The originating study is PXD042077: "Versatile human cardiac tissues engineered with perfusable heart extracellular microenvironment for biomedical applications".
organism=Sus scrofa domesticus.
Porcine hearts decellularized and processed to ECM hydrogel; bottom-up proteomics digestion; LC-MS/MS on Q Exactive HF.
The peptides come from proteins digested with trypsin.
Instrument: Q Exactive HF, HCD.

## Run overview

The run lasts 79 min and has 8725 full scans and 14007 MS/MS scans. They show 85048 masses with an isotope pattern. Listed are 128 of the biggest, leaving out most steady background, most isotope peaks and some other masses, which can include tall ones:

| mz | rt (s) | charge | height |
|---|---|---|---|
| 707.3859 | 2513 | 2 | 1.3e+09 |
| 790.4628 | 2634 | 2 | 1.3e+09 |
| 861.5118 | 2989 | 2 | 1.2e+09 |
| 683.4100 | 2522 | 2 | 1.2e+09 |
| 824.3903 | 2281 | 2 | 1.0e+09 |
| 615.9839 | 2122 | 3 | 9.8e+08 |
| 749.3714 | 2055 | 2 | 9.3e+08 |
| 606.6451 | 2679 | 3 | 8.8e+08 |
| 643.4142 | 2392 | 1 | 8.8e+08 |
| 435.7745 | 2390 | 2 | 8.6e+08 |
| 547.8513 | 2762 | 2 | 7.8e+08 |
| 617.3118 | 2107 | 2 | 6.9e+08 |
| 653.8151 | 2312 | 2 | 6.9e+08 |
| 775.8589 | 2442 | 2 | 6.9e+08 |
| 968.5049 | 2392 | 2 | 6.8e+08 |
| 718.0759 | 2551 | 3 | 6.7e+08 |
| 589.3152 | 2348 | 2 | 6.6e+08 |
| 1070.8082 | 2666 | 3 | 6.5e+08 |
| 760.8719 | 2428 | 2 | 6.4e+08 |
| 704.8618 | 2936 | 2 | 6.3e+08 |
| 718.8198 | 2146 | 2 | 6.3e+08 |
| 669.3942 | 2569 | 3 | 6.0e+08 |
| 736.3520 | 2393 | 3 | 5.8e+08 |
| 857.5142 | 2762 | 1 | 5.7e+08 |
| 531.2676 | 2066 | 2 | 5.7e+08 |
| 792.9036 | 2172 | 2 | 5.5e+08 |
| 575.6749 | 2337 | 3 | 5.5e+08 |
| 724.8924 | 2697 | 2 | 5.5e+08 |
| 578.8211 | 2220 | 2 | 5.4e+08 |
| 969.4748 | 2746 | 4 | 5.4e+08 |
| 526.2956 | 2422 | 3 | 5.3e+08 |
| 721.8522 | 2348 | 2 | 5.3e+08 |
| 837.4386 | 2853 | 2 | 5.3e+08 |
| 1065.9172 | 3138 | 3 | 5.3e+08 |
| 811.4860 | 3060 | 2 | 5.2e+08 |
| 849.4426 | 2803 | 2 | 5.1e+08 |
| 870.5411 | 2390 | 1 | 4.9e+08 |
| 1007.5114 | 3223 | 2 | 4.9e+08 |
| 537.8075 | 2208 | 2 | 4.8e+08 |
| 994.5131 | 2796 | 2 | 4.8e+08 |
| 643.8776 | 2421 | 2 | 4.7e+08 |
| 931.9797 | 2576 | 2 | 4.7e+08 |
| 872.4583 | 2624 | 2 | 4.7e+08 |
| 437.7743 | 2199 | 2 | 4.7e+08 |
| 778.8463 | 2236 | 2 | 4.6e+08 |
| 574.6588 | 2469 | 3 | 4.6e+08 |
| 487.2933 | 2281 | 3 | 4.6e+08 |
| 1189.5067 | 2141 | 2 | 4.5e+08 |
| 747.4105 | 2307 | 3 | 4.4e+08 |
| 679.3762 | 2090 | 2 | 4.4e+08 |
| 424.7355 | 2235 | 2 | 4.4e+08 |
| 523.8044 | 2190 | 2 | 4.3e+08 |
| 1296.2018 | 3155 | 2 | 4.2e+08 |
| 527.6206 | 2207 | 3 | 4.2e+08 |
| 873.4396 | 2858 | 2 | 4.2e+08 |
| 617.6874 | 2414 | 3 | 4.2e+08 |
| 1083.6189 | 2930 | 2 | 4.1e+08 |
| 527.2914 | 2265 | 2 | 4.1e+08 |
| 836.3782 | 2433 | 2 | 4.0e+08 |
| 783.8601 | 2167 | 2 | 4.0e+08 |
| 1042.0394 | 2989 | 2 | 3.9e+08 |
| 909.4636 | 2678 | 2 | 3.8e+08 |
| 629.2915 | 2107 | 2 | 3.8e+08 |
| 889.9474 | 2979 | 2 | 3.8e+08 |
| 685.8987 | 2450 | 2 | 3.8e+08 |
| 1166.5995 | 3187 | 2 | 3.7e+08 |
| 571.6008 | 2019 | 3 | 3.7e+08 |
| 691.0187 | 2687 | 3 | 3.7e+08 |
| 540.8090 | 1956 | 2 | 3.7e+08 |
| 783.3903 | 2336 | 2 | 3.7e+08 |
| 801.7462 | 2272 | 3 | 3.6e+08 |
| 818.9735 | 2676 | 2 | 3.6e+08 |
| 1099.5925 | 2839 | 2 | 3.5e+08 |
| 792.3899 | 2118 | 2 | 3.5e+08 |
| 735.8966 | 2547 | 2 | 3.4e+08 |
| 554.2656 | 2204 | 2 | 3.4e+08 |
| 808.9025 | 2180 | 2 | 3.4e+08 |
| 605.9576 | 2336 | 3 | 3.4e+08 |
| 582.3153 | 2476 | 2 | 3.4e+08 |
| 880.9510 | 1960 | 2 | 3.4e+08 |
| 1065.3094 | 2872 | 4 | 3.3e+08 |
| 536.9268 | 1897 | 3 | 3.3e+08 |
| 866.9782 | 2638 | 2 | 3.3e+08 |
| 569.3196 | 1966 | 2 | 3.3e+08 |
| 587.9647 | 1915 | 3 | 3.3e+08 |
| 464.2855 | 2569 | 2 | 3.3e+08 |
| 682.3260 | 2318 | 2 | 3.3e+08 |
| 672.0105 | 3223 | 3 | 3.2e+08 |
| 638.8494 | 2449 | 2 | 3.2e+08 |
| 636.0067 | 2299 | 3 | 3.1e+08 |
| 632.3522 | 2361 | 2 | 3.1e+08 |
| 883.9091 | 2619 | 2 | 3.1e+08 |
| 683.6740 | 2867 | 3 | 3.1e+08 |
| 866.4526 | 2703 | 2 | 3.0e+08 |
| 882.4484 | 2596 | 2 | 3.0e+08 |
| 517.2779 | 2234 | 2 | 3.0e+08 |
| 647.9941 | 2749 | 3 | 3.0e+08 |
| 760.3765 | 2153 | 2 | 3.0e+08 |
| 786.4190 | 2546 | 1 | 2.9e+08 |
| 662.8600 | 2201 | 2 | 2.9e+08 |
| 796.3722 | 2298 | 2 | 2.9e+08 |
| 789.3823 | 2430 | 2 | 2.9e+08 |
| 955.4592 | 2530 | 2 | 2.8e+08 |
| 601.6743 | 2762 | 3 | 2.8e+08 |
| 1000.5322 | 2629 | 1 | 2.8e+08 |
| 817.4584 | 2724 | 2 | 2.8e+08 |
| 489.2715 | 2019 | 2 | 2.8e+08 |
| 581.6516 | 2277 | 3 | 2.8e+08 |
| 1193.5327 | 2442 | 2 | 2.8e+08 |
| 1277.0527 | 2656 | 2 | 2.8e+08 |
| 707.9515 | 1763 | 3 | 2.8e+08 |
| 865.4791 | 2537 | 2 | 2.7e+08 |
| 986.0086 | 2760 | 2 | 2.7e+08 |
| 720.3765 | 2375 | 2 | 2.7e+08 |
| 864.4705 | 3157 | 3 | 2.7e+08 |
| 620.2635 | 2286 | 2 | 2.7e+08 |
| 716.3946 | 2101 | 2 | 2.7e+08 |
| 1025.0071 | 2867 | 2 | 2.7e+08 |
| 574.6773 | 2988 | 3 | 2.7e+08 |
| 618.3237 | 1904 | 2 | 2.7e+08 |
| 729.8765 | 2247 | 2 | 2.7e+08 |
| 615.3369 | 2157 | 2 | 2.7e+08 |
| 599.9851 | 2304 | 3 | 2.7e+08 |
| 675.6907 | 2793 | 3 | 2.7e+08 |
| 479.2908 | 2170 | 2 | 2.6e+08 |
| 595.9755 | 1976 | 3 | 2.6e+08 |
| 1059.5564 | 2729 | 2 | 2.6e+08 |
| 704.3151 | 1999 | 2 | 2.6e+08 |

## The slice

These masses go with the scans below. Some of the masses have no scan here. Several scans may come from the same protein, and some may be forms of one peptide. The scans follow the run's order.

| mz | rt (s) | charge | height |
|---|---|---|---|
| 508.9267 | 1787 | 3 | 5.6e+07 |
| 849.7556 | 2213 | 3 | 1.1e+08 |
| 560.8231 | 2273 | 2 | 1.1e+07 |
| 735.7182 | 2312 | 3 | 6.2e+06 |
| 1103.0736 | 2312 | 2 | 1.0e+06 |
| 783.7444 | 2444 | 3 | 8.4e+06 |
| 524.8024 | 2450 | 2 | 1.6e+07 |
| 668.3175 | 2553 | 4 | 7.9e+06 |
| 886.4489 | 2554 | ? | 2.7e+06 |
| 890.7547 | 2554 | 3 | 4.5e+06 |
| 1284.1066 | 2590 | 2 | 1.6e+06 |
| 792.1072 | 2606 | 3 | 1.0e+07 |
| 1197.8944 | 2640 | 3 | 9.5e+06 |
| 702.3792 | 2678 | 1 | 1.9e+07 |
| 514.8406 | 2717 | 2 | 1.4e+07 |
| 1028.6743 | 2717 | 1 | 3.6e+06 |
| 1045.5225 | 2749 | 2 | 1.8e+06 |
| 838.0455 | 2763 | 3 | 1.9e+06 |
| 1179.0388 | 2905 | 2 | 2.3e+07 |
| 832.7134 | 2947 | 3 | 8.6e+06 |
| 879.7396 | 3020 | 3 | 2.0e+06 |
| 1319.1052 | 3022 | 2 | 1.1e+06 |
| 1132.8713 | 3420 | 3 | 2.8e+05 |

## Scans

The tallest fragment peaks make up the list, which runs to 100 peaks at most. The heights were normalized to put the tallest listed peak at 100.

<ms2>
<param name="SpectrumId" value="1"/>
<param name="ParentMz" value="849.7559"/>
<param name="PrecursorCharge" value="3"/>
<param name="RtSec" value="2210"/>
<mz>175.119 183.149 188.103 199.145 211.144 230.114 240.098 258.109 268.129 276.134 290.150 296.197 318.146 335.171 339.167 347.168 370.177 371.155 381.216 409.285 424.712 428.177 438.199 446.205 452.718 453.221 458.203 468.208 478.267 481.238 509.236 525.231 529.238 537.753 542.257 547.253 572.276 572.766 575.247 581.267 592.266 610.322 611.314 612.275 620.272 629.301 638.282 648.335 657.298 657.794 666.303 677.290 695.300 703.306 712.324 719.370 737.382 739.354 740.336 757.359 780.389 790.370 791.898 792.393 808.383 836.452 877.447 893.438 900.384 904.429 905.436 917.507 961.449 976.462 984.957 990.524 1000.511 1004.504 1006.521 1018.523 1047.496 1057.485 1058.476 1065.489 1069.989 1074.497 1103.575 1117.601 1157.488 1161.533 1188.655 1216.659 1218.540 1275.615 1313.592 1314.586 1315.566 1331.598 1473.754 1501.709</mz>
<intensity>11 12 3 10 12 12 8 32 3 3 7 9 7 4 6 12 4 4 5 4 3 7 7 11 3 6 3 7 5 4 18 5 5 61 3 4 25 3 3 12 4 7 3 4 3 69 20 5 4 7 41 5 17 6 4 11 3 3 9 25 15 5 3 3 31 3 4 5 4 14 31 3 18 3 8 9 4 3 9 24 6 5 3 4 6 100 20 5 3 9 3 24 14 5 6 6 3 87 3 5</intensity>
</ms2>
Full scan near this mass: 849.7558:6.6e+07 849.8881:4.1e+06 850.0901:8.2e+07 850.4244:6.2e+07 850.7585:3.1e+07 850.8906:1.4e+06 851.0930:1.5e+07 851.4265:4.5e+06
Peak assignments: 175.119 is y(1) +R | 347.168 is y(3) +GD | 572.276 is y(5) +PQ | 629.301 is y(6) +G | 757.359 is y(7) +Q | 904.429 is y(8) +F | 452.718 is y(8)++ | 961.449 is y(9) +G | 1074.497 is y(10) +P(ox) | 537.753 is y(10)++ | 1161.533 is y(11) +S | 581.267 is y(11)++ | 1218.540 is y(12) +G | 1331.598 is y(13) +P(ox) | 666.303 is y(13)++ | 1501.709 is y(15) +GL | 984.957 is y(20)++ | 1069.989 is y(22)++ +P(ox)G | 199.145 is b(2) +VV | 296.197 is b(3) +P | 409.285 is b(4) +L | 917.507 is b(10) | 1103.575 is b(12) +EG | 1216.659 is b(13) +L | 1473.754 is b(16) +P(ox)GS | 458.203 is y(4)-NH3 | 612.275 is y(6)-NH3 | 739.354 is y(7)-H2O | 740.336 is y(7)-NH3 | 370.177 is y(7)-H2O++ | 529.238 is y(10)-NH3++ | 1313.592 is y(13)-H2O | 657.298 is y(13)-H2O++ | 657.794 is y(13)-NH3++ | 183.149 is internal PL-CO | 211.144 is internal PL | 240.098 is internal GAE-H2O | 258.109 is internal GAE | 268.129 is internal P(ox)GP | 276.134 is internal FQ | 318.146 is internal P(ox)GF | 339.167 is internal PP(ox)GA | 371.155 is internal P(ox)GAE | 381.216 is internal PLP(ox)G | 428.177 is internal P(ox)GAEG | 438.199 is internal P(ox)GPP(ox)G | 446.205 is internal P(ox)GFQ | 468.208 is internal PP(ox)GAE | 478.267 is internal PLP(ox)GP | 509.236 is internal P(ox)GPP(ox)GA | 525.231 is internal PP(ox)GAEG | 575.247 is internal P(ox)GSP(ox)GF | 1314.586 is y(13)-H2O isotope
ID: VVPLP(ox)GPP(ox)GAEGLP(ox)GSP(ox)GFQGPQGDR 0.70
From: Collagen type IV alpha 1 chain (COL4A1, A0A8D1P524), if the peptide is right

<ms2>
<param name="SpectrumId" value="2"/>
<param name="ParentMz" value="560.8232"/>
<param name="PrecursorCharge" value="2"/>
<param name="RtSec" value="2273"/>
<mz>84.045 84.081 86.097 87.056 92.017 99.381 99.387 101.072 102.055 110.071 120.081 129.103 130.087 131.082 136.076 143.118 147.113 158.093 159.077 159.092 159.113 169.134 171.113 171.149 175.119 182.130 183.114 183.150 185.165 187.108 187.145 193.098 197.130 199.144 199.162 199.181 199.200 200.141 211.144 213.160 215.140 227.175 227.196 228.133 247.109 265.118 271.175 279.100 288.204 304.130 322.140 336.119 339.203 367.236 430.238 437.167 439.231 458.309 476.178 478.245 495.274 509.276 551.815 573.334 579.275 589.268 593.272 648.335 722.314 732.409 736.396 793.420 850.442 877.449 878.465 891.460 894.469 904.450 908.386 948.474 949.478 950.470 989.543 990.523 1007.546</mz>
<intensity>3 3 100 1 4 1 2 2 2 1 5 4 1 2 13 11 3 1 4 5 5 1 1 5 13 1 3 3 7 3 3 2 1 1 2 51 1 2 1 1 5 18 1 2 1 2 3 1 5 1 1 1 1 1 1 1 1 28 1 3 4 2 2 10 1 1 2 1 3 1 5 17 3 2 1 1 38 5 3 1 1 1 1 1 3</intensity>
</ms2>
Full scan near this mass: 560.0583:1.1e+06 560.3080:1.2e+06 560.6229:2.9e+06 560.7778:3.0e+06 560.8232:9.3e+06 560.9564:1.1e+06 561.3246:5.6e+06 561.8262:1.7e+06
Peak assignments: 175.119 is y(1) +R | 288.204 is y(2) +I | 458.309 is y(4) +GI | 573.334 is y(5) +D | 736.396 is y(6) +Y | 793.420 is y(7) +G | 894.469 is y(8) +T | 1007.546 is y(9) +L | 227.175 is b(2) +LL | 158.093 is y(1)-NH3 | 271.175 is y(2)-NH3 | 877.449 is y(8)-NH3 | 989.543 is y(9)-H2O | 990.523 is y(9)-NH3 | 495.274 is y(9)-H2O++ | 367.236 is b(4)-H2O | 199.181 is a(2) | 551.815 is precursor-H2O++ | 131.082 is internal TG-CO | 143.118 is internal GI-CO | 159.077 is internal TG | 171.113 is internal GI | 187.145 is internal LT-CO | 197.130 is internal LT-H2O | 215.140 is internal LT | 279.100 is internal YD | 304.130 is internal TGY-H2O | 322.140 is internal TGY | 336.119 is internal GYD | 437.167 is internal TGYD | 86.097 is imm L/I | 136.076 is imm Y
ID: LLTGYDGIIR 0.99
From: Palmdelphin (PALMD, Q2MJV9)

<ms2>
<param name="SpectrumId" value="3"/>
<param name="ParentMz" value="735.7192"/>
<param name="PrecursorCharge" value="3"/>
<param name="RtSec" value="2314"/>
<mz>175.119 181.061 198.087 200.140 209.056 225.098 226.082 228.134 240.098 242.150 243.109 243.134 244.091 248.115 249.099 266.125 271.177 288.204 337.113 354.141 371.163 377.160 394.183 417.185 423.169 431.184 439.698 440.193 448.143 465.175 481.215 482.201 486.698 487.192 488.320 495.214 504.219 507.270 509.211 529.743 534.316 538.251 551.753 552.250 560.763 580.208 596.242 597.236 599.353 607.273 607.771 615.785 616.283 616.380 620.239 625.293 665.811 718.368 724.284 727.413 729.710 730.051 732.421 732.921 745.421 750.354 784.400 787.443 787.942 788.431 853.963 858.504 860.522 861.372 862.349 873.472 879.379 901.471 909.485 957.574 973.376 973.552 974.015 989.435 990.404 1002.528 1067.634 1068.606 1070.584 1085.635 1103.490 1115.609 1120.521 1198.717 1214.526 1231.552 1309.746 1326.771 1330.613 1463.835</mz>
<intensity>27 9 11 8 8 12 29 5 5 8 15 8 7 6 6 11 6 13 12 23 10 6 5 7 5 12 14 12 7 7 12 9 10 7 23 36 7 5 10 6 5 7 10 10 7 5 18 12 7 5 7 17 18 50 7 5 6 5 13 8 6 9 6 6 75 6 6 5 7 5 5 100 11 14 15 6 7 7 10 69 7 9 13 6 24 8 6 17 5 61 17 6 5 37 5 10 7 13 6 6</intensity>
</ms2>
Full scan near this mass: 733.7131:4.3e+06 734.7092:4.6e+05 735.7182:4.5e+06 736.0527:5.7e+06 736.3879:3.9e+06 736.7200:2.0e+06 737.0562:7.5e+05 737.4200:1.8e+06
Peak assignments: 175.119 is y(1) +R | 288.204 is y(2) +L | 488.320 is y(4) +SI | 616.380 is y(5) +Q | 745.421 is y(6) +E | 858.504 is y(7) +L | 957.574 is y(8) +V | 1085.635 is y(9) +Q | 1198.717 is y(10) +I | 1326.771 is y(11) +Q | 1463.835 is y(12) +H | 732.421 is y(12)++ | 853.963 is y(14)++ +DQ | 243.109 is b(2) +QN | 879.379 is b(7) | 440.193 is b(7)++ | 504.219 is b(8)++ +Q | 1120.521 is b(9) +I | 560.763 is b(9)++ | 271.177 is y(2)-NH3 | 599.353 is y(5)-NH3 | 727.413 is y(6)-H2O | 1068.606 is y(9)-NH3 | 534.316 is y(9)-H2O++ | 1309.746 is y(11)-NH3 | 787.443 is y(13)-H2O++ | 787.942 is y(13)-NH3++ | 909.485 is y(15)-NH3++ | 225.098 is b(2)-H2O | 226.082 is b(2)-NH3 | 354.141 is b(3)-NH3 | 481.215 is b(4)-H2O | 482.201 is b(4)-NH3 | 596.242 is b(5)-H2O | 862.349 is b(7)-NH3 | 431.184 is b(7)-H2O++ | 990.404 is b(8)-NH3 | 495.214 is b(8)-H2O++ | 1103.490 is b(9)-NH3 | 551.753 is b(9)-H2O++ | 552.250 is b(9)-NH3++ | 1231.552 is b(10)-NH3 | 615.785 is b(10)-H2O++ | 616.283 is b(10)-NH3++ | 1330.613 is b(11)-NH3 | 665.811 is b(11)-NH3++ | 729.710 is precursor-H2O+++ | 200.140 is internal QV-CO | 228.134 is internal QV | 242.150 is internal QI | 243.134 is internal LE | 244.091 is internal QD | 266.125 is internal QH | 394.183 is internal QHQ | 507.270 is internal QHQI | 509.211 is internal QDQH | 730.051 is precursor-H2O+++ isotope | 732.921 is y(12)++ isotope
ID: QNQQDQHQIQVLEQSILR 0.99
From: Palmdelphin (PALMD, Q2MJV9)

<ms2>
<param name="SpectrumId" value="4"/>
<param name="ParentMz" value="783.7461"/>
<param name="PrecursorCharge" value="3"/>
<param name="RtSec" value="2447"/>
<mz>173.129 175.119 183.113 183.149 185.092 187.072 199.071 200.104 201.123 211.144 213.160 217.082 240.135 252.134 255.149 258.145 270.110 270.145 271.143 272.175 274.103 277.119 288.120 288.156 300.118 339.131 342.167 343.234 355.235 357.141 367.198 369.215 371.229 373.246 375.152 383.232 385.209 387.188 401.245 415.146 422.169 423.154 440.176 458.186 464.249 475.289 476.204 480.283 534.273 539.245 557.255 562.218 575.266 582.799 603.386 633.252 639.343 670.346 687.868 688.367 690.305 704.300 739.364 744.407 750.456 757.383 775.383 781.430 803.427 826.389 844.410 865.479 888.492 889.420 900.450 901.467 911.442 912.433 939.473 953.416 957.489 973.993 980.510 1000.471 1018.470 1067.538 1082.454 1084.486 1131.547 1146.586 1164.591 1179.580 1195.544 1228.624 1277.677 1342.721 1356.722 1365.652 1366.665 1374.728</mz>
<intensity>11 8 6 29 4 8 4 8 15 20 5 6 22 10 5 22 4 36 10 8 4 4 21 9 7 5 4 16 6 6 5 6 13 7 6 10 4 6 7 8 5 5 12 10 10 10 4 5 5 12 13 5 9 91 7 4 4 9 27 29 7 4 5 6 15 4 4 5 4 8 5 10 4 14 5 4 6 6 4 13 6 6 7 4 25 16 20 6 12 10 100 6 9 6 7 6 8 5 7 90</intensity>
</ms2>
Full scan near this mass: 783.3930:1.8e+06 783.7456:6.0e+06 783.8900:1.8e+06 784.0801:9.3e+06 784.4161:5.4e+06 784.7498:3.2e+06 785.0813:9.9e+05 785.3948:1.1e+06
Peak assignments: 475.289 is y(5) | 603.386 is y(6) +K | 750.456 is y(7) +F | 865.479 is y(8) +D | 980.510 is y(9) +D | 1067.538 is y(10) +S | 534.273 is y(10)++ | 1164.591 is y(11) +P | 582.799 is y(11)++ | 1277.677 is y(12) +L | 639.343 is y(12)++ | 1374.728 is y(13) +P | 687.868 is y(13)++ | 744.407 is y(14)++ +I | 288.120 is b(3) +TGE | 375.152 is b(4) +S | 476.204 is b(5) +T | 575.266 is b(6) +V | 775.383 is b(8) +LS | 401.245 is y(4)-NH3 | 201.123 is y(4)-NH3++ | 1146.586 is y(11)-H2O | 1356.722 is y(13)-H2O | 270.110 is b(3)-H2O | 357.141 is b(4)-H2O | 458.186 is b(5)-H2O | 557.255 is b(6)-H2O | 670.346 is b(7)-H2O | 844.410 is b(9)-H2O | 957.489 is b(10)-H2O | 183.149 is internal IP-CO | 185.092 is internal PS | 187.072 is internal GE | 199.071 is internal ES-H2O | 211.144 is internal IP | 213.160 is internal VL | 217.082 is internal ES | 270.145 is internal STV-H2O | 274.103 is internal GES | 288.156 is internal STV | 300.118 is internal PSD | 385.209 is internal SSIP | 415.146 is internal PSDD | 562.218 is internal PSDDF | 688.367 is y(13)++ isotope
ID: TGESTVLSSIPLPSDDFKGTGIK 0.99
From: Palmdelphin (PALMD, Q2MJV9)
Probable co-eluting peptide: ISGLIEGTM(ox)YYFR/2 at m/z 783.39, with 175.119 is y(1) | 258.145 is b(3) | 371.229 is b(4) | 953.416 is y(7) | 1195.544 is y(9) | 1365.652 is y(11)

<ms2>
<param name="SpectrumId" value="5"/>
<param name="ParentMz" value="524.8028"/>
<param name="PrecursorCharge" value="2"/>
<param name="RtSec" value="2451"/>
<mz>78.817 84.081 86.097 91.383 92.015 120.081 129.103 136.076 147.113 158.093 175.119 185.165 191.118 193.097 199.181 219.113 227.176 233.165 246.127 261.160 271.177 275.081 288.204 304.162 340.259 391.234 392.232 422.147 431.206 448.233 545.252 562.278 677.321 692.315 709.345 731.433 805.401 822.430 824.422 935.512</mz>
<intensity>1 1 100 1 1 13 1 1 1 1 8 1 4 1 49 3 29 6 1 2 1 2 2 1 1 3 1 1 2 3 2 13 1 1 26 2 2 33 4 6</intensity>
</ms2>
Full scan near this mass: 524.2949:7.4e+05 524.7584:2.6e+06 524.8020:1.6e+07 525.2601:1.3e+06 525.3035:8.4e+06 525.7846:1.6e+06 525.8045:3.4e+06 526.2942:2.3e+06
Peak assignments: 175.119 is y(1) +R | 288.204 is y(2) +L | 448.233 is y(3) +C(cam) | 562.278 is y(4) +N | 709.345 is y(5) +F | 822.430 is y(6) +L | 935.512 is y(7) +L | 227.176 is b(2) +IL | 340.259 is b(3) +L | 158.093 is y(1)-NH3 | 271.177 is y(2)-NH3 | 431.206 is y(3)-NH3 | 545.252 is y(4)-NH3 | 692.315 is y(5)-NH3 | 805.401 is y(6)-NH3 | 199.181 is a(2) | 233.165 is internal LF-CO | 261.160 is internal LF | 275.081 is internal NC(cam) | 422.147 is internal FNC(cam) | 86.097 is imm L/I | 120.081 is imm F
ID: ILLFNC(cam)LR 0.99
From: Sushi domain-containing protein (CD55, A0A8D1VVP0)

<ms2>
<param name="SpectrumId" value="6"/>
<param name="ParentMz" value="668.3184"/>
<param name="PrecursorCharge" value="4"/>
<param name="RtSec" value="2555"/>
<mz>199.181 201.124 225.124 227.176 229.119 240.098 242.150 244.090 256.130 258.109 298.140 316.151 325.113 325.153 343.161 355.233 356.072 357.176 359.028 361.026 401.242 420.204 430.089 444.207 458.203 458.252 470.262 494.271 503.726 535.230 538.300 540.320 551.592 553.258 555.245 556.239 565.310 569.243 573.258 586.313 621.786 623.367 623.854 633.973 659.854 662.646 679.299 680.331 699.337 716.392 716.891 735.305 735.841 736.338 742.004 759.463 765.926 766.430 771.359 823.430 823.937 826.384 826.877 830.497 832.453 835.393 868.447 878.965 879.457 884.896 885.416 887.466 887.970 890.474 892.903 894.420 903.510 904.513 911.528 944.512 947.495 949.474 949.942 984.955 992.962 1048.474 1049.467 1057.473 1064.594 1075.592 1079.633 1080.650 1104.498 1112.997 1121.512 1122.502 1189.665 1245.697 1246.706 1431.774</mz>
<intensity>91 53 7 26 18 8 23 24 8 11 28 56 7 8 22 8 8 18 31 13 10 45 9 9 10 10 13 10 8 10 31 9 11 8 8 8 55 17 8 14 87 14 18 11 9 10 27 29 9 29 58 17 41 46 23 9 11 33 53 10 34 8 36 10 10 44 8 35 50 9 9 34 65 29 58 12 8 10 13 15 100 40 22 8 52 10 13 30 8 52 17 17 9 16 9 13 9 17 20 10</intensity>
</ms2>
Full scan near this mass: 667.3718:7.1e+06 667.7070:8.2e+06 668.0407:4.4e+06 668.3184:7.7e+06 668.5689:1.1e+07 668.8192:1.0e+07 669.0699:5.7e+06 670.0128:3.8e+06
Peak assignments: 420.204 is y(3) +MNR | 535.230 is y(4) +D | 735.305 is y(6) +AE | 503.726 is y(8)++ +RD | 553.258 is y(9)++ +V | 621.786 is y(10)++ +H | 679.299 is y(11)++ +D | 735.841 is y(12)++ +L | 771.359 is y(13)++ +A | 835.393 is y(14)++ +Q | 892.903 is y(15)++ +D | 992.962 is y(17)++ +SL | 1057.473 is y(18)++ +E | 1121.512 is y(19)++ +Q | 201.124 is b(2) +LS | 316.151 is b(3) +D | 826.384 is y(14)-H2O++ | 826.877 is y(14)-NH3++ | 1048.474 is y(18)-H2O++ | 1112.997 is y(19)-NH3++ | 298.140 is b(3)-H2O | 868.447 is b(8)-H2O | 357.176 is internal DLQ | 444.207 is internal SDLQ | 736.338 is y(12)++ isotope
ID: LSDLQESLDQALDHVRDAEDMNR 0.99
From: Laminin subunit alpha-4 (A0A4X1V4N3)
Probable co-eluting peptide: LIQDVWGIKGPIDAAFTR/3 at m/z 667.37, with 227.176 is b(2) | 355.233 is b(3) | 470.262 is b(4) | 494.271 is y(4) | 565.310 is y(5) | 890.474 is y(8) | 947.495 is y(9) | 1075.592 is y(10) | 1245.697 is y(12) | 1431.774 is y(13)

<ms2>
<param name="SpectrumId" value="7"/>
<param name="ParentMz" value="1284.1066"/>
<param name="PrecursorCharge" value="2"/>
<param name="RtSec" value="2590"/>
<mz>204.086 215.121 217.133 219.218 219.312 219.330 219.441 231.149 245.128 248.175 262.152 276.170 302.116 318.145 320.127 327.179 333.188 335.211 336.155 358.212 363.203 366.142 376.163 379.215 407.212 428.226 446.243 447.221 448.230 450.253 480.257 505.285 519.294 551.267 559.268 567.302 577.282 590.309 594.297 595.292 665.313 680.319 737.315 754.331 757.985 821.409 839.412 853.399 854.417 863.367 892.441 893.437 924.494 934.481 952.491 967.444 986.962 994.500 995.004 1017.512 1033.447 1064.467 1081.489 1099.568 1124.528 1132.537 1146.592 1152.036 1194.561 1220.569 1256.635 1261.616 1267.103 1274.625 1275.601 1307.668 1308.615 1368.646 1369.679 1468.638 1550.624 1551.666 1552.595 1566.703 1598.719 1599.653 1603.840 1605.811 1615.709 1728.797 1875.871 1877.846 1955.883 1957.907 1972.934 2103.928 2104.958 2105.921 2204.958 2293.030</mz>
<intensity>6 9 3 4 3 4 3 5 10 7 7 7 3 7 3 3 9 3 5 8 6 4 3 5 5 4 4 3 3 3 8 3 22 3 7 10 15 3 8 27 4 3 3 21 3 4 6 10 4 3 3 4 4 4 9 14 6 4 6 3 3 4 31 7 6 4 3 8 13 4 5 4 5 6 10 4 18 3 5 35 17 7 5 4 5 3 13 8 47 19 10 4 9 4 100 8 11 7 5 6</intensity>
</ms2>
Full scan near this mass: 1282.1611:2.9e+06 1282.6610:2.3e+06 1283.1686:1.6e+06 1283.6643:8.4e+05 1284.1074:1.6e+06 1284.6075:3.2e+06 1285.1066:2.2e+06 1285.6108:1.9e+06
Peak assignments: 262.152 is y(2) +SR | 333.188 is y(3) +A | 480.257 is y(4) +F | 594.297 is y(5) +N | 754.331 is y(6) +C(cam) | 853.399 is y(7) +V | 967.444 is y(8) +N | 1081.489 is y(9) +N | 1194.561 is y(10) +I | 1308.615 is y(11) +N | 1468.638 is y(12) +C(cam) | 1615.709 is y(13) +F | 1728.797 is y(14) +L | 1875.871 is y(15) +F | 1972.934 is y(16) +P | 986.962 is y(16)++ | 276.170 is b(2) +KF | 363.203 is b(3) +S | 595.292 is b(5) +TM | 839.412 is b(7) +PF | 952.491 is b(8) +L | 1099.568 is b(9) +F | 245.128 is y(2)-NH3 | 737.315 is y(6)-NH3 | 1064.467 is y(9)-NH3 | 446.243 is b(4)-H2O | 447.221 is b(4)-NH3 | 577.282 is b(5)-H2O | 821.409 is b(7)-H2O | 934.481 is b(8)-H2O | 1955.883 is b(16)-H2O | 248.175 is a(2) | 335.211 is a(3) | 1275.601 is precursor-NH3++ | 302.116 is internal STM-H2O | 318.145 is internal FST-H2O | 320.127 is internal STM | 336.155 is internal FST | 358.212 is internal PFL | 505.285 is internal PFLF | 665.313 is internal PFLFC(cam)
ID: KFSTMPFLFC(cam)NINNVC(cam)NFASR 0.99
From: Collagen type IV alpha 1 chain (COL4A1, A0A8D1P524)

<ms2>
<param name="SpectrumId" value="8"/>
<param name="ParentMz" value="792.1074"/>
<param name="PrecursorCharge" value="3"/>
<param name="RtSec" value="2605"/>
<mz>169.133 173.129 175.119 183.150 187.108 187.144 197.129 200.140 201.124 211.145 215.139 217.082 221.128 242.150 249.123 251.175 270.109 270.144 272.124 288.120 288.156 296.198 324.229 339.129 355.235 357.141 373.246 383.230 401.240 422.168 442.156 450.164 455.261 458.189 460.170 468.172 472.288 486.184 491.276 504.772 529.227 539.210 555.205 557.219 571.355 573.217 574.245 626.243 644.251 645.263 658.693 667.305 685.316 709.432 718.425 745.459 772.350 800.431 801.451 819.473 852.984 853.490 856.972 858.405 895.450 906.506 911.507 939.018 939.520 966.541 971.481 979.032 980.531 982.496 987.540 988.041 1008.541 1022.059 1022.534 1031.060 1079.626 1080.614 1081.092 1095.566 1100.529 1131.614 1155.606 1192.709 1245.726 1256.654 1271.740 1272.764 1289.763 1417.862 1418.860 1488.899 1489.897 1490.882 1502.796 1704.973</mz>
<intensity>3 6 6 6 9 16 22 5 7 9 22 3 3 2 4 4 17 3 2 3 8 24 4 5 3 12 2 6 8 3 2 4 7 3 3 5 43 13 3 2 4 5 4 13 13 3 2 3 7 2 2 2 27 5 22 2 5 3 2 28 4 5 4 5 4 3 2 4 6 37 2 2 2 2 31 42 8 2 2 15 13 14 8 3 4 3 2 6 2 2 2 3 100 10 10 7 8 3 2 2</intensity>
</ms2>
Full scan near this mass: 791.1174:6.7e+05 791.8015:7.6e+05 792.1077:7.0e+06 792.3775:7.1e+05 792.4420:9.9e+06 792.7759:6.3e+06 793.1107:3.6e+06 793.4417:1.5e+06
Peak assignments: 175.119 is y(1) +R | 472.288 is y(4) +PTV | 571.355 is y(5) +V | 718.425 is y(6) +F | 819.473 is y(7) +T | 966.541 is y(8) +F | 1079.626 is y(9) +I | 1192.709 is y(10) +L | 1289.763 is y(11) +P | 1417.862 is y(12) +K | 709.432 is y(12)++ | 1488.899 is y(13) +A | 1704.973 is y(15) +SE | 852.984 is y(15)++ | 939.018 is y(17)++ +GD | 987.540 is y(18)++ +P | 1031.060 is y(19)++ +S | 215.139 is b(2) +LT | 401.240 is b(4) +VS | 455.261 is y(4)-NH3 | 979.032 is y(18)-NH3++ | 1022.059 is y(19)-H2O++ | 1022.534 is y(19)-NH3++ | 197.129 is b(2)-H2O | 296.198 is b(3)-H2O | 383.230 is b(4)-H2O | 187.144 is a(2) | 373.246 is a(4) | 173.129 is internal TV-CO | 183.150 is internal PL-CO | 187.108 is internal VS | 200.140 is internal AK | 201.124 is internal TV | 211.145 is internal PL | 217.082 is internal SE | 221.128 is internal FT-CO | 249.123 is internal FT | 270.109 is internal PGD | 270.144 is internal TVS-H2O | 288.120 is internal SEA | 288.156 is internal TVS | 324.229 is internal PLI | 357.141 is internal SPGD | 486.184 is internal PGDSE | 557.219 is internal PGDSEA | 853.490 is y(15)++ isotope | 939.520 is y(17)++ isotope | 988.041 is y(18)++ isotope | 1418.860 is y(12) isotope | 1489.897 is y(13) isotope
ID: LTVSPGDSEAKPLIFTFVPTVR 0.99
From: Muscular LMNA interacting protein (A0A8D0YJ92)

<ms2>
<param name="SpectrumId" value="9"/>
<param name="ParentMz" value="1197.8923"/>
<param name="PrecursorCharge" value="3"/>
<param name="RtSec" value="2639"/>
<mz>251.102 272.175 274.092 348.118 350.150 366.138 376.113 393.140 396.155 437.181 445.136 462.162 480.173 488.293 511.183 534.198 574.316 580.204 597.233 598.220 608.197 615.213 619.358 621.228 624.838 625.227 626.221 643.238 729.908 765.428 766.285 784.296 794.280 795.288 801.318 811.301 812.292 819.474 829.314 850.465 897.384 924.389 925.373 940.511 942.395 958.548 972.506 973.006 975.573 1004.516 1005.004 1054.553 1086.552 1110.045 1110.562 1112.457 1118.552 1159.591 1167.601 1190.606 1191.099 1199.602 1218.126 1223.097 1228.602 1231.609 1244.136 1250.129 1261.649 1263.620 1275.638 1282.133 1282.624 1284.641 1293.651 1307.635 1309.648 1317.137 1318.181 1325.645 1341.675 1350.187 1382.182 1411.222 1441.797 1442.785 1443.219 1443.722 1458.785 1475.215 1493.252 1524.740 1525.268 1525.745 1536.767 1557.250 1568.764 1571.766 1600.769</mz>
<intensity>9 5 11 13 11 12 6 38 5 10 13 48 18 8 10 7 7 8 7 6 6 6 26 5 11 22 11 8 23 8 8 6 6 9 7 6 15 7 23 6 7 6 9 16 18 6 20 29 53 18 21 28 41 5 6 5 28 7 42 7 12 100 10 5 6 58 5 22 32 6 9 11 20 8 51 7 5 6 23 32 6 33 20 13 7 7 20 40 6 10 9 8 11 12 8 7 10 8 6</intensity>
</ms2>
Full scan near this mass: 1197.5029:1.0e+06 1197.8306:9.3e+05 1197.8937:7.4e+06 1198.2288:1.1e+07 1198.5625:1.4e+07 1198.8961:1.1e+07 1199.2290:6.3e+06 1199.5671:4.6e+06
Peak assignments: 619.358 is y(5) | 975.573 is y(8) +SIR | 488.293 is y(8)++ | 574.316 is y(10)++ +GD | 624.838 is y(11)++ +T | 729.908 is y(13)++ +PI | 765.428 is y(14)++ +A | 1004.516 is y(18)++ | 1118.552 is y(20)++ +PM | 1231.609 is y(22)++ +PE | 1282.133 is y(23)++ +T | 1325.645 is y(24)++ +S | 1382.182 is y(25)++ +L | 1475.215 is y(26)++ +W | 393.140 is b(3) +NDY | 480.173 is b(4) +S | 643.238 is b(5) +Y | 829.314 is b(6) +W | 942.395 is b(7) +L | 958.548 is y(8)-NH3 | 1441.797 is y(13)-NH3 | 972.506 is y(18)-CH4SO++ | 1086.552 is y(20)-CH4SO++ | 1110.045 is y(20)-NH3++ | 1199.602 is y(22)-CH4SO++ | 1223.097 is y(22)-NH3++ | 1250.129 is y(23)-CH4SO++ | 1317.137 is y(24)-NH3++ | 1350.187 is y(25)-CH4SO++ | 1443.219 is y(26)-CH4SO++ | 376.113 is b(3)-NH3 | 462.162 is b(4)-H2O | 625.227 is b(5)-H2O | 811.301 is b(6)-H2O | 812.292 is b(6)-NH3 | 924.389 is b(7)-H2O | 925.373 is b(7)-NH3 | 1112.457 is b(9)-H2O | 801.318 is a(6) | 437.181 is internal SYW | 973.006 is y(18)-CH4SO++ isotope | 1282.624 is y(23)++ isotope | 1443.722 is y(26)-CH4SO++ isotope
ID: NDYSYWLSTPEPMPM(ox)SM(ox)APITGDSIRPFISR 0.80; else NDYSYWLSTPEPM(ox)PM(ox)SMAPITGDSIRPFISR 0.10; else NDYSYWLSTPEPM(ox)PMSM(ox)APITGDSIRPFISR 0.05
From: Collagen type IV alpha 1 chain (COL4A1, A0A8D1P524)

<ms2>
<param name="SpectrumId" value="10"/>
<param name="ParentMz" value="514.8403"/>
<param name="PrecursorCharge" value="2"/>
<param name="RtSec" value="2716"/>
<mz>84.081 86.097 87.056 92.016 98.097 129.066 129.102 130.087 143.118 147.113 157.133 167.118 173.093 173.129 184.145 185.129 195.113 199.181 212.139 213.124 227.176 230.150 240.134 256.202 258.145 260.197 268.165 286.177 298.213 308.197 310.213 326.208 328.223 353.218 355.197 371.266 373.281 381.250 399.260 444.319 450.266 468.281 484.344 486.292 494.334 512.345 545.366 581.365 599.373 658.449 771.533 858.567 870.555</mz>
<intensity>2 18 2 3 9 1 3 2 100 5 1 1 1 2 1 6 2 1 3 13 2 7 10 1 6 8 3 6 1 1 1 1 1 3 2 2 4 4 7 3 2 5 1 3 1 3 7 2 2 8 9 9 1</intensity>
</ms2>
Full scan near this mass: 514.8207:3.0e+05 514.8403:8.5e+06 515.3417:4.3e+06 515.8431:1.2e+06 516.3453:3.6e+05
Peak assignments: 147.113 is y(1) +K | 260.197 is y(2) +L | 373.281 is y(3) +I | 444.319 is y(4) +A | 545.366 is y(5) +T | 658.449 is y(6) +L | 771.533 is y(7) +L | 858.567 is y(8) +S | 258.145 is b(2) +(cam)-LS | 129.102 is y(1)-H2O | 130.087 is y(1)-NH3 | 240.134 is b(2)-H2O | 353.218 is b(3)-H2O | 143.118 is a(1) | 230.150 is a(2) | 157.133 is internal AI-CO | 173.093 is internal TA | 185.129 is internal AI | 199.181 is internal LL-CO | 227.176 is internal LL | 268.165 is internal LTA-H2O | 286.177 is internal LTA | 298.213 is internal AIL | 310.213 is internal LLT-H2O | 328.223 is internal LLT | 399.260 is internal LLTA | 84.081 is imm K-NH3 | 86.097 is imm L/I
ID: (cam)-LSLLTAILK 0.85
From: Muscular LMNA interacting protein (A0A8D0YJ92)

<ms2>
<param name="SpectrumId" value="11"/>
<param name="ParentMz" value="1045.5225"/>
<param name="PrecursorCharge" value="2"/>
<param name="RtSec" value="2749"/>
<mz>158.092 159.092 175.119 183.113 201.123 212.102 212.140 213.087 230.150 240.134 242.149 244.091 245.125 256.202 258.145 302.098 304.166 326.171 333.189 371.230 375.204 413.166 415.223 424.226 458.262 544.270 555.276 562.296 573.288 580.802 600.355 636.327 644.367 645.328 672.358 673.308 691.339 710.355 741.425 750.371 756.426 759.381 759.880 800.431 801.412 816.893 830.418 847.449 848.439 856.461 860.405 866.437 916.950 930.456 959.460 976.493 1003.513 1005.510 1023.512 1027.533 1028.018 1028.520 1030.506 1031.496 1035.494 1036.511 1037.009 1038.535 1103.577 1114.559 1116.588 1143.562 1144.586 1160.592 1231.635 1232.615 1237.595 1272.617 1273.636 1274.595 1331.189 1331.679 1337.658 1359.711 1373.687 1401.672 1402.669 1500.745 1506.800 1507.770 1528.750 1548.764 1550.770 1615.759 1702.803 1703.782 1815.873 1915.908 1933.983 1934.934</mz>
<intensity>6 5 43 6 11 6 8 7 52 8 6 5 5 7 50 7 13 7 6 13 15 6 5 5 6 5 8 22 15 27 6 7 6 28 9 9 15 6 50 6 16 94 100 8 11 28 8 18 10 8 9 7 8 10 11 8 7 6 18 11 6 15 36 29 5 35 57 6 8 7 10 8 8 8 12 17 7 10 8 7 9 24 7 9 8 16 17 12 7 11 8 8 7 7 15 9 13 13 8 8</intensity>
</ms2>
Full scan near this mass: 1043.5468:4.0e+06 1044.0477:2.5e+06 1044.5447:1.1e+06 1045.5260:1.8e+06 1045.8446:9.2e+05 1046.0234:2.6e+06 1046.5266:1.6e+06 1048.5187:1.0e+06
Peak assignments: 175.119 is y(1) +R | 333.189 is y(3) +AS | 562.296 is y(5) +TQ | 691.339 is y(6) +E | 847.449 is y(7) +R | 976.493 is y(8) +E | 1160.592 is y(10) +LA | 580.802 is y(10)++ | 645.328 is y(11)++ +E | 759.381 is y(13)++ +VE | 816.893 is y(14)++ +D | 860.405 is y(15)++ +S | 916.950 is y(16)++ +L | 258.145 is b(2) +(cam)-SL | 371.230 is b(3) +L | 458.262 is b(4) +S | 573.288 is b(5) +D | 672.358 is b(6) +V | 801.412 is b(7) +E | 930.456 is b(8) +E | 1114.559 is b(10) +LA | 1528.750 is b(13) +ERE | 1915.908 is b(17) | 158.092 is y(1)-NH3 | 245.125 is y(2)-NH3 | 830.418 is y(7)-NH3 | 959.460 is y(8)-NH3 | 1030.506 is y(9)-NH3 | 1143.562 is y(10)-NH3 | 1272.617 is y(11)-NH3 | 636.327 is y(11)-H2O++ | 1401.672 is y(12)-NH3 | 1500.745 is y(13)-NH3 | 750.371 is y(13)-H2O++ | 1615.759 is y(14)-NH3 | 1702.803 is y(15)-NH3 | 1815.873 is y(16)-NH3 | 240.134 is b(2)-H2O | 555.276 is b(5)-H2O | 230.150 is a(2) | 644.367 is a(6) | 1036.511 is precursor-H2O++ | 1037.009 is precursor-NH3++ | 183.113 is internal LS-H2O | 201.123 is internal LS | 415.223 is internal LSDV | 759.880 is y(13)++ isotope | 1402.669 is y(12)-NH3 isotope
ID: (cam)-SLLSDVEELAERETQASR 0.65
From: Laminin subunit alpha-4 (A0A4X1V4N3), if the peptide is right

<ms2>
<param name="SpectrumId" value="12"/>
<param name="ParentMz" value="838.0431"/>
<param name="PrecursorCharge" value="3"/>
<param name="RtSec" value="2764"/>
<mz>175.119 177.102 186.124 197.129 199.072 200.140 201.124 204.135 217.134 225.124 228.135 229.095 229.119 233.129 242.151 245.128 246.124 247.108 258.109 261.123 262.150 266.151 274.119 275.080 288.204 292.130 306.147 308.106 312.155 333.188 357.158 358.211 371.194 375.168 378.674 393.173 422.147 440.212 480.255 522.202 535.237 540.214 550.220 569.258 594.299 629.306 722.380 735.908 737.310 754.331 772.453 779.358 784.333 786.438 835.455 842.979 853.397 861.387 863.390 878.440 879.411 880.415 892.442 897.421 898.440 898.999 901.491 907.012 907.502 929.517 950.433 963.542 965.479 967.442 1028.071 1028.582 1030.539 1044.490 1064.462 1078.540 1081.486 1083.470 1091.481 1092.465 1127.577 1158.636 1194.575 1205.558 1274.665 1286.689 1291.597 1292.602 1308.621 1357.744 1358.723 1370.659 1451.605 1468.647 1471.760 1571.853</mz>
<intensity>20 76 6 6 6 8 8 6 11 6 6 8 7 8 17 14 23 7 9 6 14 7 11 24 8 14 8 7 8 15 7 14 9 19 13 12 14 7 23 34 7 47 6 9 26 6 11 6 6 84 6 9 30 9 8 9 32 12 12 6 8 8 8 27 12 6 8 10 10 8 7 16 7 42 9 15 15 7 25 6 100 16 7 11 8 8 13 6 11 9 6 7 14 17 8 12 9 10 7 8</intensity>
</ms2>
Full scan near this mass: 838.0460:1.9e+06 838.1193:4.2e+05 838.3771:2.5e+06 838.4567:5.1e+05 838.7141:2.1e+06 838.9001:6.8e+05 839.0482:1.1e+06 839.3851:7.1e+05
Against scan 7, the neutral mass is about 55.09 Da lighter. Recurring here: that scan's y(5), y(6), y(7), y(8), y(9), y(10), y(11) and y(12). Moved by the same mass: scan 7's b(5) to 540.214 (b(4) here), b(7) to 784.333 (b(6) here), b(9) to 1044.490 (b(8) here).
Peak assignments: 175.119 is y(1) +R | 262.150 is y(2) +S | 333.188 is y(3) +A | 480.255 is y(4) +F | 594.299 is y(5) +N | 754.331 is y(6) +C(cam) | 853.397 is y(7) +V | 967.442 is y(8) +N | 1081.486 is y(9) +N | 1194.575 is y(10) +I | 1308.621 is y(11) +N | 1468.647 is y(12) +C(cam) | 292.130 is b(2) +(cam)-FS | 393.173 is b(3) +T | 540.214 is b(4) +M(ox) | 784.333 is b(6) +PF | 897.421 is b(7) +L | 1044.490 is b(8) +F | 245.128 is y(2)-NH3 | 737.310 is y(6)-NH3 | 1064.462 is y(9)-NH3 | 1291.597 is y(11)-NH3 | 1451.605 is y(12)-NH3 | 274.119 is b(2)-H2O | 375.168 is b(3)-H2O | 522.202 is b(4)-H2O | 879.411 is b(7)-H2O | 177.102 is a(1) | 200.140 is internal NI-CO | 228.135 is internal NI | 229.095 is internal NN | 275.080 is internal C(cam)N | 306.147 is internal FAS | 308.106 is internal FC(cam) | 358.211 is internal PFL | 422.147 is internal FC(cam)N | 535.237 is internal LFC(cam)N | 779.358 is internal PFLFC(cam)N | 880.415 is b(7)-H2O isotope | 1292.602 is y(11)-NH3 isotope
ID: (cam)-FSTM(ox)PFLFC(cam)NINNVC(cam)NFASR 0.75
From: Collagen type IV alpha 1 chain (COL4A1, A0A8D1P524), if the peptide is right

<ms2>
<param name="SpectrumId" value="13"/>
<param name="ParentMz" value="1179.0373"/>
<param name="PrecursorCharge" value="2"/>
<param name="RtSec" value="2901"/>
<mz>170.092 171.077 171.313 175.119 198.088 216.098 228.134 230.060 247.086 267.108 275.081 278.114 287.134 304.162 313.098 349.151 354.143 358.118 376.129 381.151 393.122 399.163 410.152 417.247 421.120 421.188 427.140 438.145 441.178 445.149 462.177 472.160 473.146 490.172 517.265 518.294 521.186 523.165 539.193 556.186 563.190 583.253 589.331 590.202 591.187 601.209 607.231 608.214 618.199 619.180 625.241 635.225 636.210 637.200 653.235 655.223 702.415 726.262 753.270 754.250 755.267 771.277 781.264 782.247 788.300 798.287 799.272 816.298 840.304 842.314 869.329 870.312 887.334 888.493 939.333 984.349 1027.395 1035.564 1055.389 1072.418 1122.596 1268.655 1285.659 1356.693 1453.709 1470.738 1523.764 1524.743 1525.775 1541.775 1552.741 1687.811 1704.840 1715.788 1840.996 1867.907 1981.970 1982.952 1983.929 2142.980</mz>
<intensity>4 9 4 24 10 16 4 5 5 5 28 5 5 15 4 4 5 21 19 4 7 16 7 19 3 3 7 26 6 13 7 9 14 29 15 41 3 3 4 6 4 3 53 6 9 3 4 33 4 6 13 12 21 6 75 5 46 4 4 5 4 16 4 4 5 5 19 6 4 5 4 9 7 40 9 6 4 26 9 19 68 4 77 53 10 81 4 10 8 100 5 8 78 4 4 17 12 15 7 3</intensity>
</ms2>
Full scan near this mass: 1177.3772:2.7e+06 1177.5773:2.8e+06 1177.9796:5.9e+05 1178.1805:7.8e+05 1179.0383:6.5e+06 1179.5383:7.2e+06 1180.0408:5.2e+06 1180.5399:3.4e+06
Peak assignments: no ion series assigned
ID: unassigned

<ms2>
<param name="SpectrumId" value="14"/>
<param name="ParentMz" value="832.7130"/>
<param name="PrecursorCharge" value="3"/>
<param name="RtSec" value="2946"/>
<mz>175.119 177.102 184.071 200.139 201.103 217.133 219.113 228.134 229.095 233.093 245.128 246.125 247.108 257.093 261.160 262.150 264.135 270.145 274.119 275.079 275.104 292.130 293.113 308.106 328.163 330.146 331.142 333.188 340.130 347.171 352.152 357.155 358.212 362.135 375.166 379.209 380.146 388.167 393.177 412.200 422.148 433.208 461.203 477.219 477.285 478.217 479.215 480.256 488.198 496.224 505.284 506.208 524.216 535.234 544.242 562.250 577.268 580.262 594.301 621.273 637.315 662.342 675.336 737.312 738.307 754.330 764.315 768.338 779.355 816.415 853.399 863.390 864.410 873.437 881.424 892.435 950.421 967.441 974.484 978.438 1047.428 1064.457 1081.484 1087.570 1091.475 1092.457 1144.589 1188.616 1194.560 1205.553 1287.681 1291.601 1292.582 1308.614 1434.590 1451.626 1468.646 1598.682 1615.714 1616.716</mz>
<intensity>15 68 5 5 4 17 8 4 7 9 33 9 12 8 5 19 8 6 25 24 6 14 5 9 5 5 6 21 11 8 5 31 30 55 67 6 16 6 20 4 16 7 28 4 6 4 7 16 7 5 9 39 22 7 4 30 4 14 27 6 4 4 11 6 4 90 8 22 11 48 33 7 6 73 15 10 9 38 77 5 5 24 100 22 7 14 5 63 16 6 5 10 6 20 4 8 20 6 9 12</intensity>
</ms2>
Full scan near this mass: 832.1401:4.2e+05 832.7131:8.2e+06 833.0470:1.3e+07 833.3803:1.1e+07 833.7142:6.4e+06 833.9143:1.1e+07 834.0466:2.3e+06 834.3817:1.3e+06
Relative to scan 7, this peptide measures about 71.08 Da lighter. Recurring here: scan 7's y(6), y(7), y(8), y(9), y(10), y(11), y(12) and y(13). Moved by the same mass: that scan's b(3) to 292.130 (b(2) here), b(5) to 524.216 (b(4) here), b(7) to 768.338 (b(6) here), b(8) to 881.424 (b(7) here).
Peak assignments: 175.119 is y(1) +R | 262.150 is y(2) +S | 333.188 is y(3) +A | 480.256 is y(4) +F | 594.301 is y(5) +N | 754.330 is y(6) +C(cam) | 853.399 is y(7) +V | 967.441 is y(8) +N | 1081.484 is y(9) +N | 1194.560 is y(10) +I | 1308.614 is y(11) +N | 1468.646 is y(12) +C(cam) | 1615.714 is y(13) +F | 292.130 is b(2) +(cam)-FS | 393.177 is b(3) +T | 524.216 is b(4) +M | 621.273 is b(5) +P | 768.338 is b(6) +F | 881.424 is b(7) +L | 245.128 is y(2)-NH3 | 577.268 is y(5)-NH3 | 950.421 is y(8)-NH3 | 1064.457 is y(9)-NH3 | 1451.626 is y(12)-NH3 | 1598.682 is y(13)-NH3 | 274.119 is b(2)-H2O | 375.166 is b(3)-H2O | 506.208 is b(4)-H2O | 177.102 is a(1) | 264.135 is a(2) | 496.224 is a(4) | 200.139 is internal NI-CO | 219.113 is internal FA | 228.134 is internal NI | 229.095 is internal NN | 261.160 is internal FL | 275.079 is internal C(cam)N | 308.106 is internal FC(cam) | 328.163 is internal NNV | 330.146 is internal TMP | 358.212 is internal PFL | 388.167 is internal C(cam)NI | 422.148 is internal FC(cam)N | 477.219 is internal TMPF | 505.284 is internal PFLF | 535.234 is internal LFC(cam)N | 779.355 is internal PFLFC(cam)N | 1616.716 is y(13) isotope
ID: (cam)-FSTMPFLFC(cam)NINNVC(cam)NFASR 0.75
From: Collagen type IV alpha 1 chain (COL4A1, A0A8D1P524), if the peptide is right

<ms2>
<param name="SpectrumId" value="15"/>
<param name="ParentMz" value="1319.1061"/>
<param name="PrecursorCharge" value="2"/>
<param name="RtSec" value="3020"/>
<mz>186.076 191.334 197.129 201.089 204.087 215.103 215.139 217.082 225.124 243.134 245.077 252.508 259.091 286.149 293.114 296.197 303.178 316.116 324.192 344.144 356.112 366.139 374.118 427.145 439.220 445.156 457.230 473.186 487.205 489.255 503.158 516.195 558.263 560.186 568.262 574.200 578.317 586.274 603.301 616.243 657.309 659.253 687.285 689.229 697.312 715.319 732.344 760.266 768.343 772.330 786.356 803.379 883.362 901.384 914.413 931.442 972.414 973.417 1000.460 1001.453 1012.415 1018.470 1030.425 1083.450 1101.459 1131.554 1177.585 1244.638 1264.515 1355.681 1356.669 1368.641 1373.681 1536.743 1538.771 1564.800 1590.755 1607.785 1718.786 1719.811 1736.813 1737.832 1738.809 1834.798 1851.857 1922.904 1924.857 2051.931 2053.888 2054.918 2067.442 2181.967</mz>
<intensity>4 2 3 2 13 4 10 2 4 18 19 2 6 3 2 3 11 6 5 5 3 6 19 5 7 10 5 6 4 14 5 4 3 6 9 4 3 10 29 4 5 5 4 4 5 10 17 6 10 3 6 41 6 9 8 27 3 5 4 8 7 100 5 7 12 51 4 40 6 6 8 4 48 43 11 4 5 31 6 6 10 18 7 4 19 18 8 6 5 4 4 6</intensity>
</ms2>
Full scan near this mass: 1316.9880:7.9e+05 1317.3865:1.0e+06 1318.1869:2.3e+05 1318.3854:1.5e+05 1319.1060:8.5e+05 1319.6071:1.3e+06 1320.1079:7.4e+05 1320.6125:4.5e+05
Peak assignments: 303.178 is y(2) +QR | 489.255 is y(3) +W | 603.301 is y(4) +N | 732.344 is y(5) +E | 803.379 is y(6) +A | 931.442 is y(7) +Q | 1018.470 is y(8) +S | 1131.554 is y(9) +L | 1244.638 is y(10) +L | 1373.681 is y(11) +E | 1536.743 is y(12) +Y | 1607.785 is y(13) +A | 1736.813 is y(14) +E | 1851.857 is y(15) +D | 1922.904 is y(16) +A | 2051.931 is y(17) +E | 243.134 is b(2) +EL | 457.230 is b(4) +VD | 586.274 is b(5) +E | 715.319 is b(6) +E | 786.356 is b(7) +A | 901.384 is b(8) +D | 1030.425 is b(9) +E | 1101.459 is b(10) +A | 1264.515 is b(11) +Y | 286.149 is y(2)-NH3 | 914.413 is y(7)-NH3 | 1000.460 is y(8)-H2O | 1001.453 is y(8)-NH3 | 1355.681 is y(11)-H2O | 1356.669 is y(11)-NH3 | 1590.755 is y(13)-NH3 | 1719.811 is y(14)-NH3 | 225.124 is b(2)-H2O | 324.192 is b(3)-H2O | 439.220 is b(4)-H2O | 568.262 is b(5)-H2O | 697.312 is b(6)-H2O | 768.343 is b(7)-H2O | 883.362 is b(8)-H2O | 1012.415 is b(9)-H2O | 1083.450 is b(10)-H2O | 215.139 is a(2) | 201.089 is internal EA | 215.103 is internal VD | 217.082 is internal DE-CO | 245.077 is internal DE | 259.091 is internal EE | 293.114 is internal YE | 316.116 is internal EAD | 344.144 is internal VDE | 356.112 is internal DEE-H2O | 374.118 is internal DEE | 445.156 is internal DEEA | 473.186 is internal VDEE
ID: ELVDEEADEAYELLSQAENWQR 0.99
From: Laminin subunit alpha-4 (A0A4X1V4N3)

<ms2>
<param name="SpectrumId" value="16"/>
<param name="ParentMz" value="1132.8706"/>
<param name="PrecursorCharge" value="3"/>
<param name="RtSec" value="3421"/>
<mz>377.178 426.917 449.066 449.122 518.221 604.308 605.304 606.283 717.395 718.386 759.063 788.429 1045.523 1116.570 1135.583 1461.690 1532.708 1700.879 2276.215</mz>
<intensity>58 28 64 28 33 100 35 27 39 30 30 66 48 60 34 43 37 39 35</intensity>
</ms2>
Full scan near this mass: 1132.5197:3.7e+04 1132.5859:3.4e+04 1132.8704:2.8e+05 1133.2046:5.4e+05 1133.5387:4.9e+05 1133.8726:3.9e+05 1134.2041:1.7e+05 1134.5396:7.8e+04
Peak assignments: 377.178 is y(3) +SDR | 604.308 is y(5) +NI | 717.395 is y(6) +L | 788.429 is y(7) +A | 1045.523 is y(9) +EQ | 1116.570 is y(10) +A | 1461.690 is y(13) +DET | 1532.708 is y(14) +A
ID: ALDASNVYENIANFVNEADETAEQALNISDR 0.90
From: Laminin subunit alpha-4 (A0A4X1V4N3)

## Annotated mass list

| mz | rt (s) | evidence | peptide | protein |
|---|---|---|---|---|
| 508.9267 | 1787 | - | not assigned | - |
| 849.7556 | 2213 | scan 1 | VVPLP(ox)GPP(ox)GAEGLP(ox)GSP(ox)GFQGPQGDR (uncertain) | COL4A1, if the peptide is right |
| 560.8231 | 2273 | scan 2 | LLTGYDGIIR | PALMD |
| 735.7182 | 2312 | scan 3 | QNQQDQHQIQVLEQSILR | PALMD |
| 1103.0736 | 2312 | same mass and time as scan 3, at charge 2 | QNQQDQHQIQVLEQSILR | PALMD |
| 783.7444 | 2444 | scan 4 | TGESTVLSSIPLPSDDFKGTGIK | PALMD |
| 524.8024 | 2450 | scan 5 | ILLFNC(cam)LR | CD55 |
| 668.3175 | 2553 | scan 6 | LSDLQESLDQALDHVRDAEDMNR | Laminin subunit alpha-4 (A0A4X1V4N3) |
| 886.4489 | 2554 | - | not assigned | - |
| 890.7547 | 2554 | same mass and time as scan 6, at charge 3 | LSDLQESLDQALDHVRDAEDMNR | Laminin subunit alpha-4 (A0A4X1V4N3) |
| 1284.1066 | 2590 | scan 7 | KFSTMPFLFC(cam)NINNVC(cam)NFASR | COL4A1 |
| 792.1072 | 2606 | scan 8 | LTVSPGDSEAKPLIFTFVPTVR | Muscular LMNA interacting protein (A0A8D0YJ92) |
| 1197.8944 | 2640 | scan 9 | NDYSYWLSTPEPMPM(ox)SM(ox)APITGDSIRPFISR (site uncertain) | COL4A1 |
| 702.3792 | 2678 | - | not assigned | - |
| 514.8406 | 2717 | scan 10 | (cam)-LSLLTAILK | Muscular LMNA interacting protein (A0A8D0YJ92) |
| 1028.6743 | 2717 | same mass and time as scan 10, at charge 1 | (cam)-LSLLTAILK | Muscular LMNA interacting protein (A0A8D0YJ92) |
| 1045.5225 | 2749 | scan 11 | (cam)-SLLSDVEELAERETQASR (uncertain) | Laminin subunit alpha-4 (A0A4X1V4N3), if the peptide is right |
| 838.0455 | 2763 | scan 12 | (cam)-FSTM(ox)PFLFC(cam)NINNVC(cam)NFASR (uncertain) | COL4A1, if the peptide is right |
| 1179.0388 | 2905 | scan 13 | not assigned | - |
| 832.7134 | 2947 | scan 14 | (cam)-FSTMPFLFC(cam)NINNVC(cam)NFASR (uncertain) | COL4A1, if the peptide is right |
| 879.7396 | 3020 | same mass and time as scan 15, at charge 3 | ELVDEEADEAYELLSQAENWQR | Laminin subunit alpha-4 (A0A4X1V4N3) |
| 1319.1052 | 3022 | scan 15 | ELVDEEADEAYELLSQAENWQR | Laminin subunit alpha-4 (A0A4X1V4N3) |
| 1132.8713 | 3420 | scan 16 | ALDASNVYENIANFVNEADETAEQALNISDR | Laminin subunit alpha-4 (A0A4X1V4N3) |

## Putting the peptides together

- Scans 2, 3 and 4: 3 peptides of Palmdelphin (PALMD, Q2MJV9). These scans cover residues 67-84, 186-208 and 432-441 of its 551 residues.
- Scans 6, 15 and 16: 3 peptides of Laminin subunit alpha-4 (A0A4X1V4N3). These scans cover residues 441-462, 485-507 and 620-650 of its 1824 residues. Scan 11 may belong here too.
- Scans 7 and 9: 2 peptides of Collagen type IV alpha 1 chain (COL4A1, A0A8D1P524). These scans cover residues 1496-1547 of its 1669 residues. Scans 1, 12 and 14 may belong here too.
- Scans 8 and 10: 2 peptides of Muscular LMNA interacting protein (A0A8D0YJ92). These scans cover residues 20-41 and 403-411 of its 846 residues.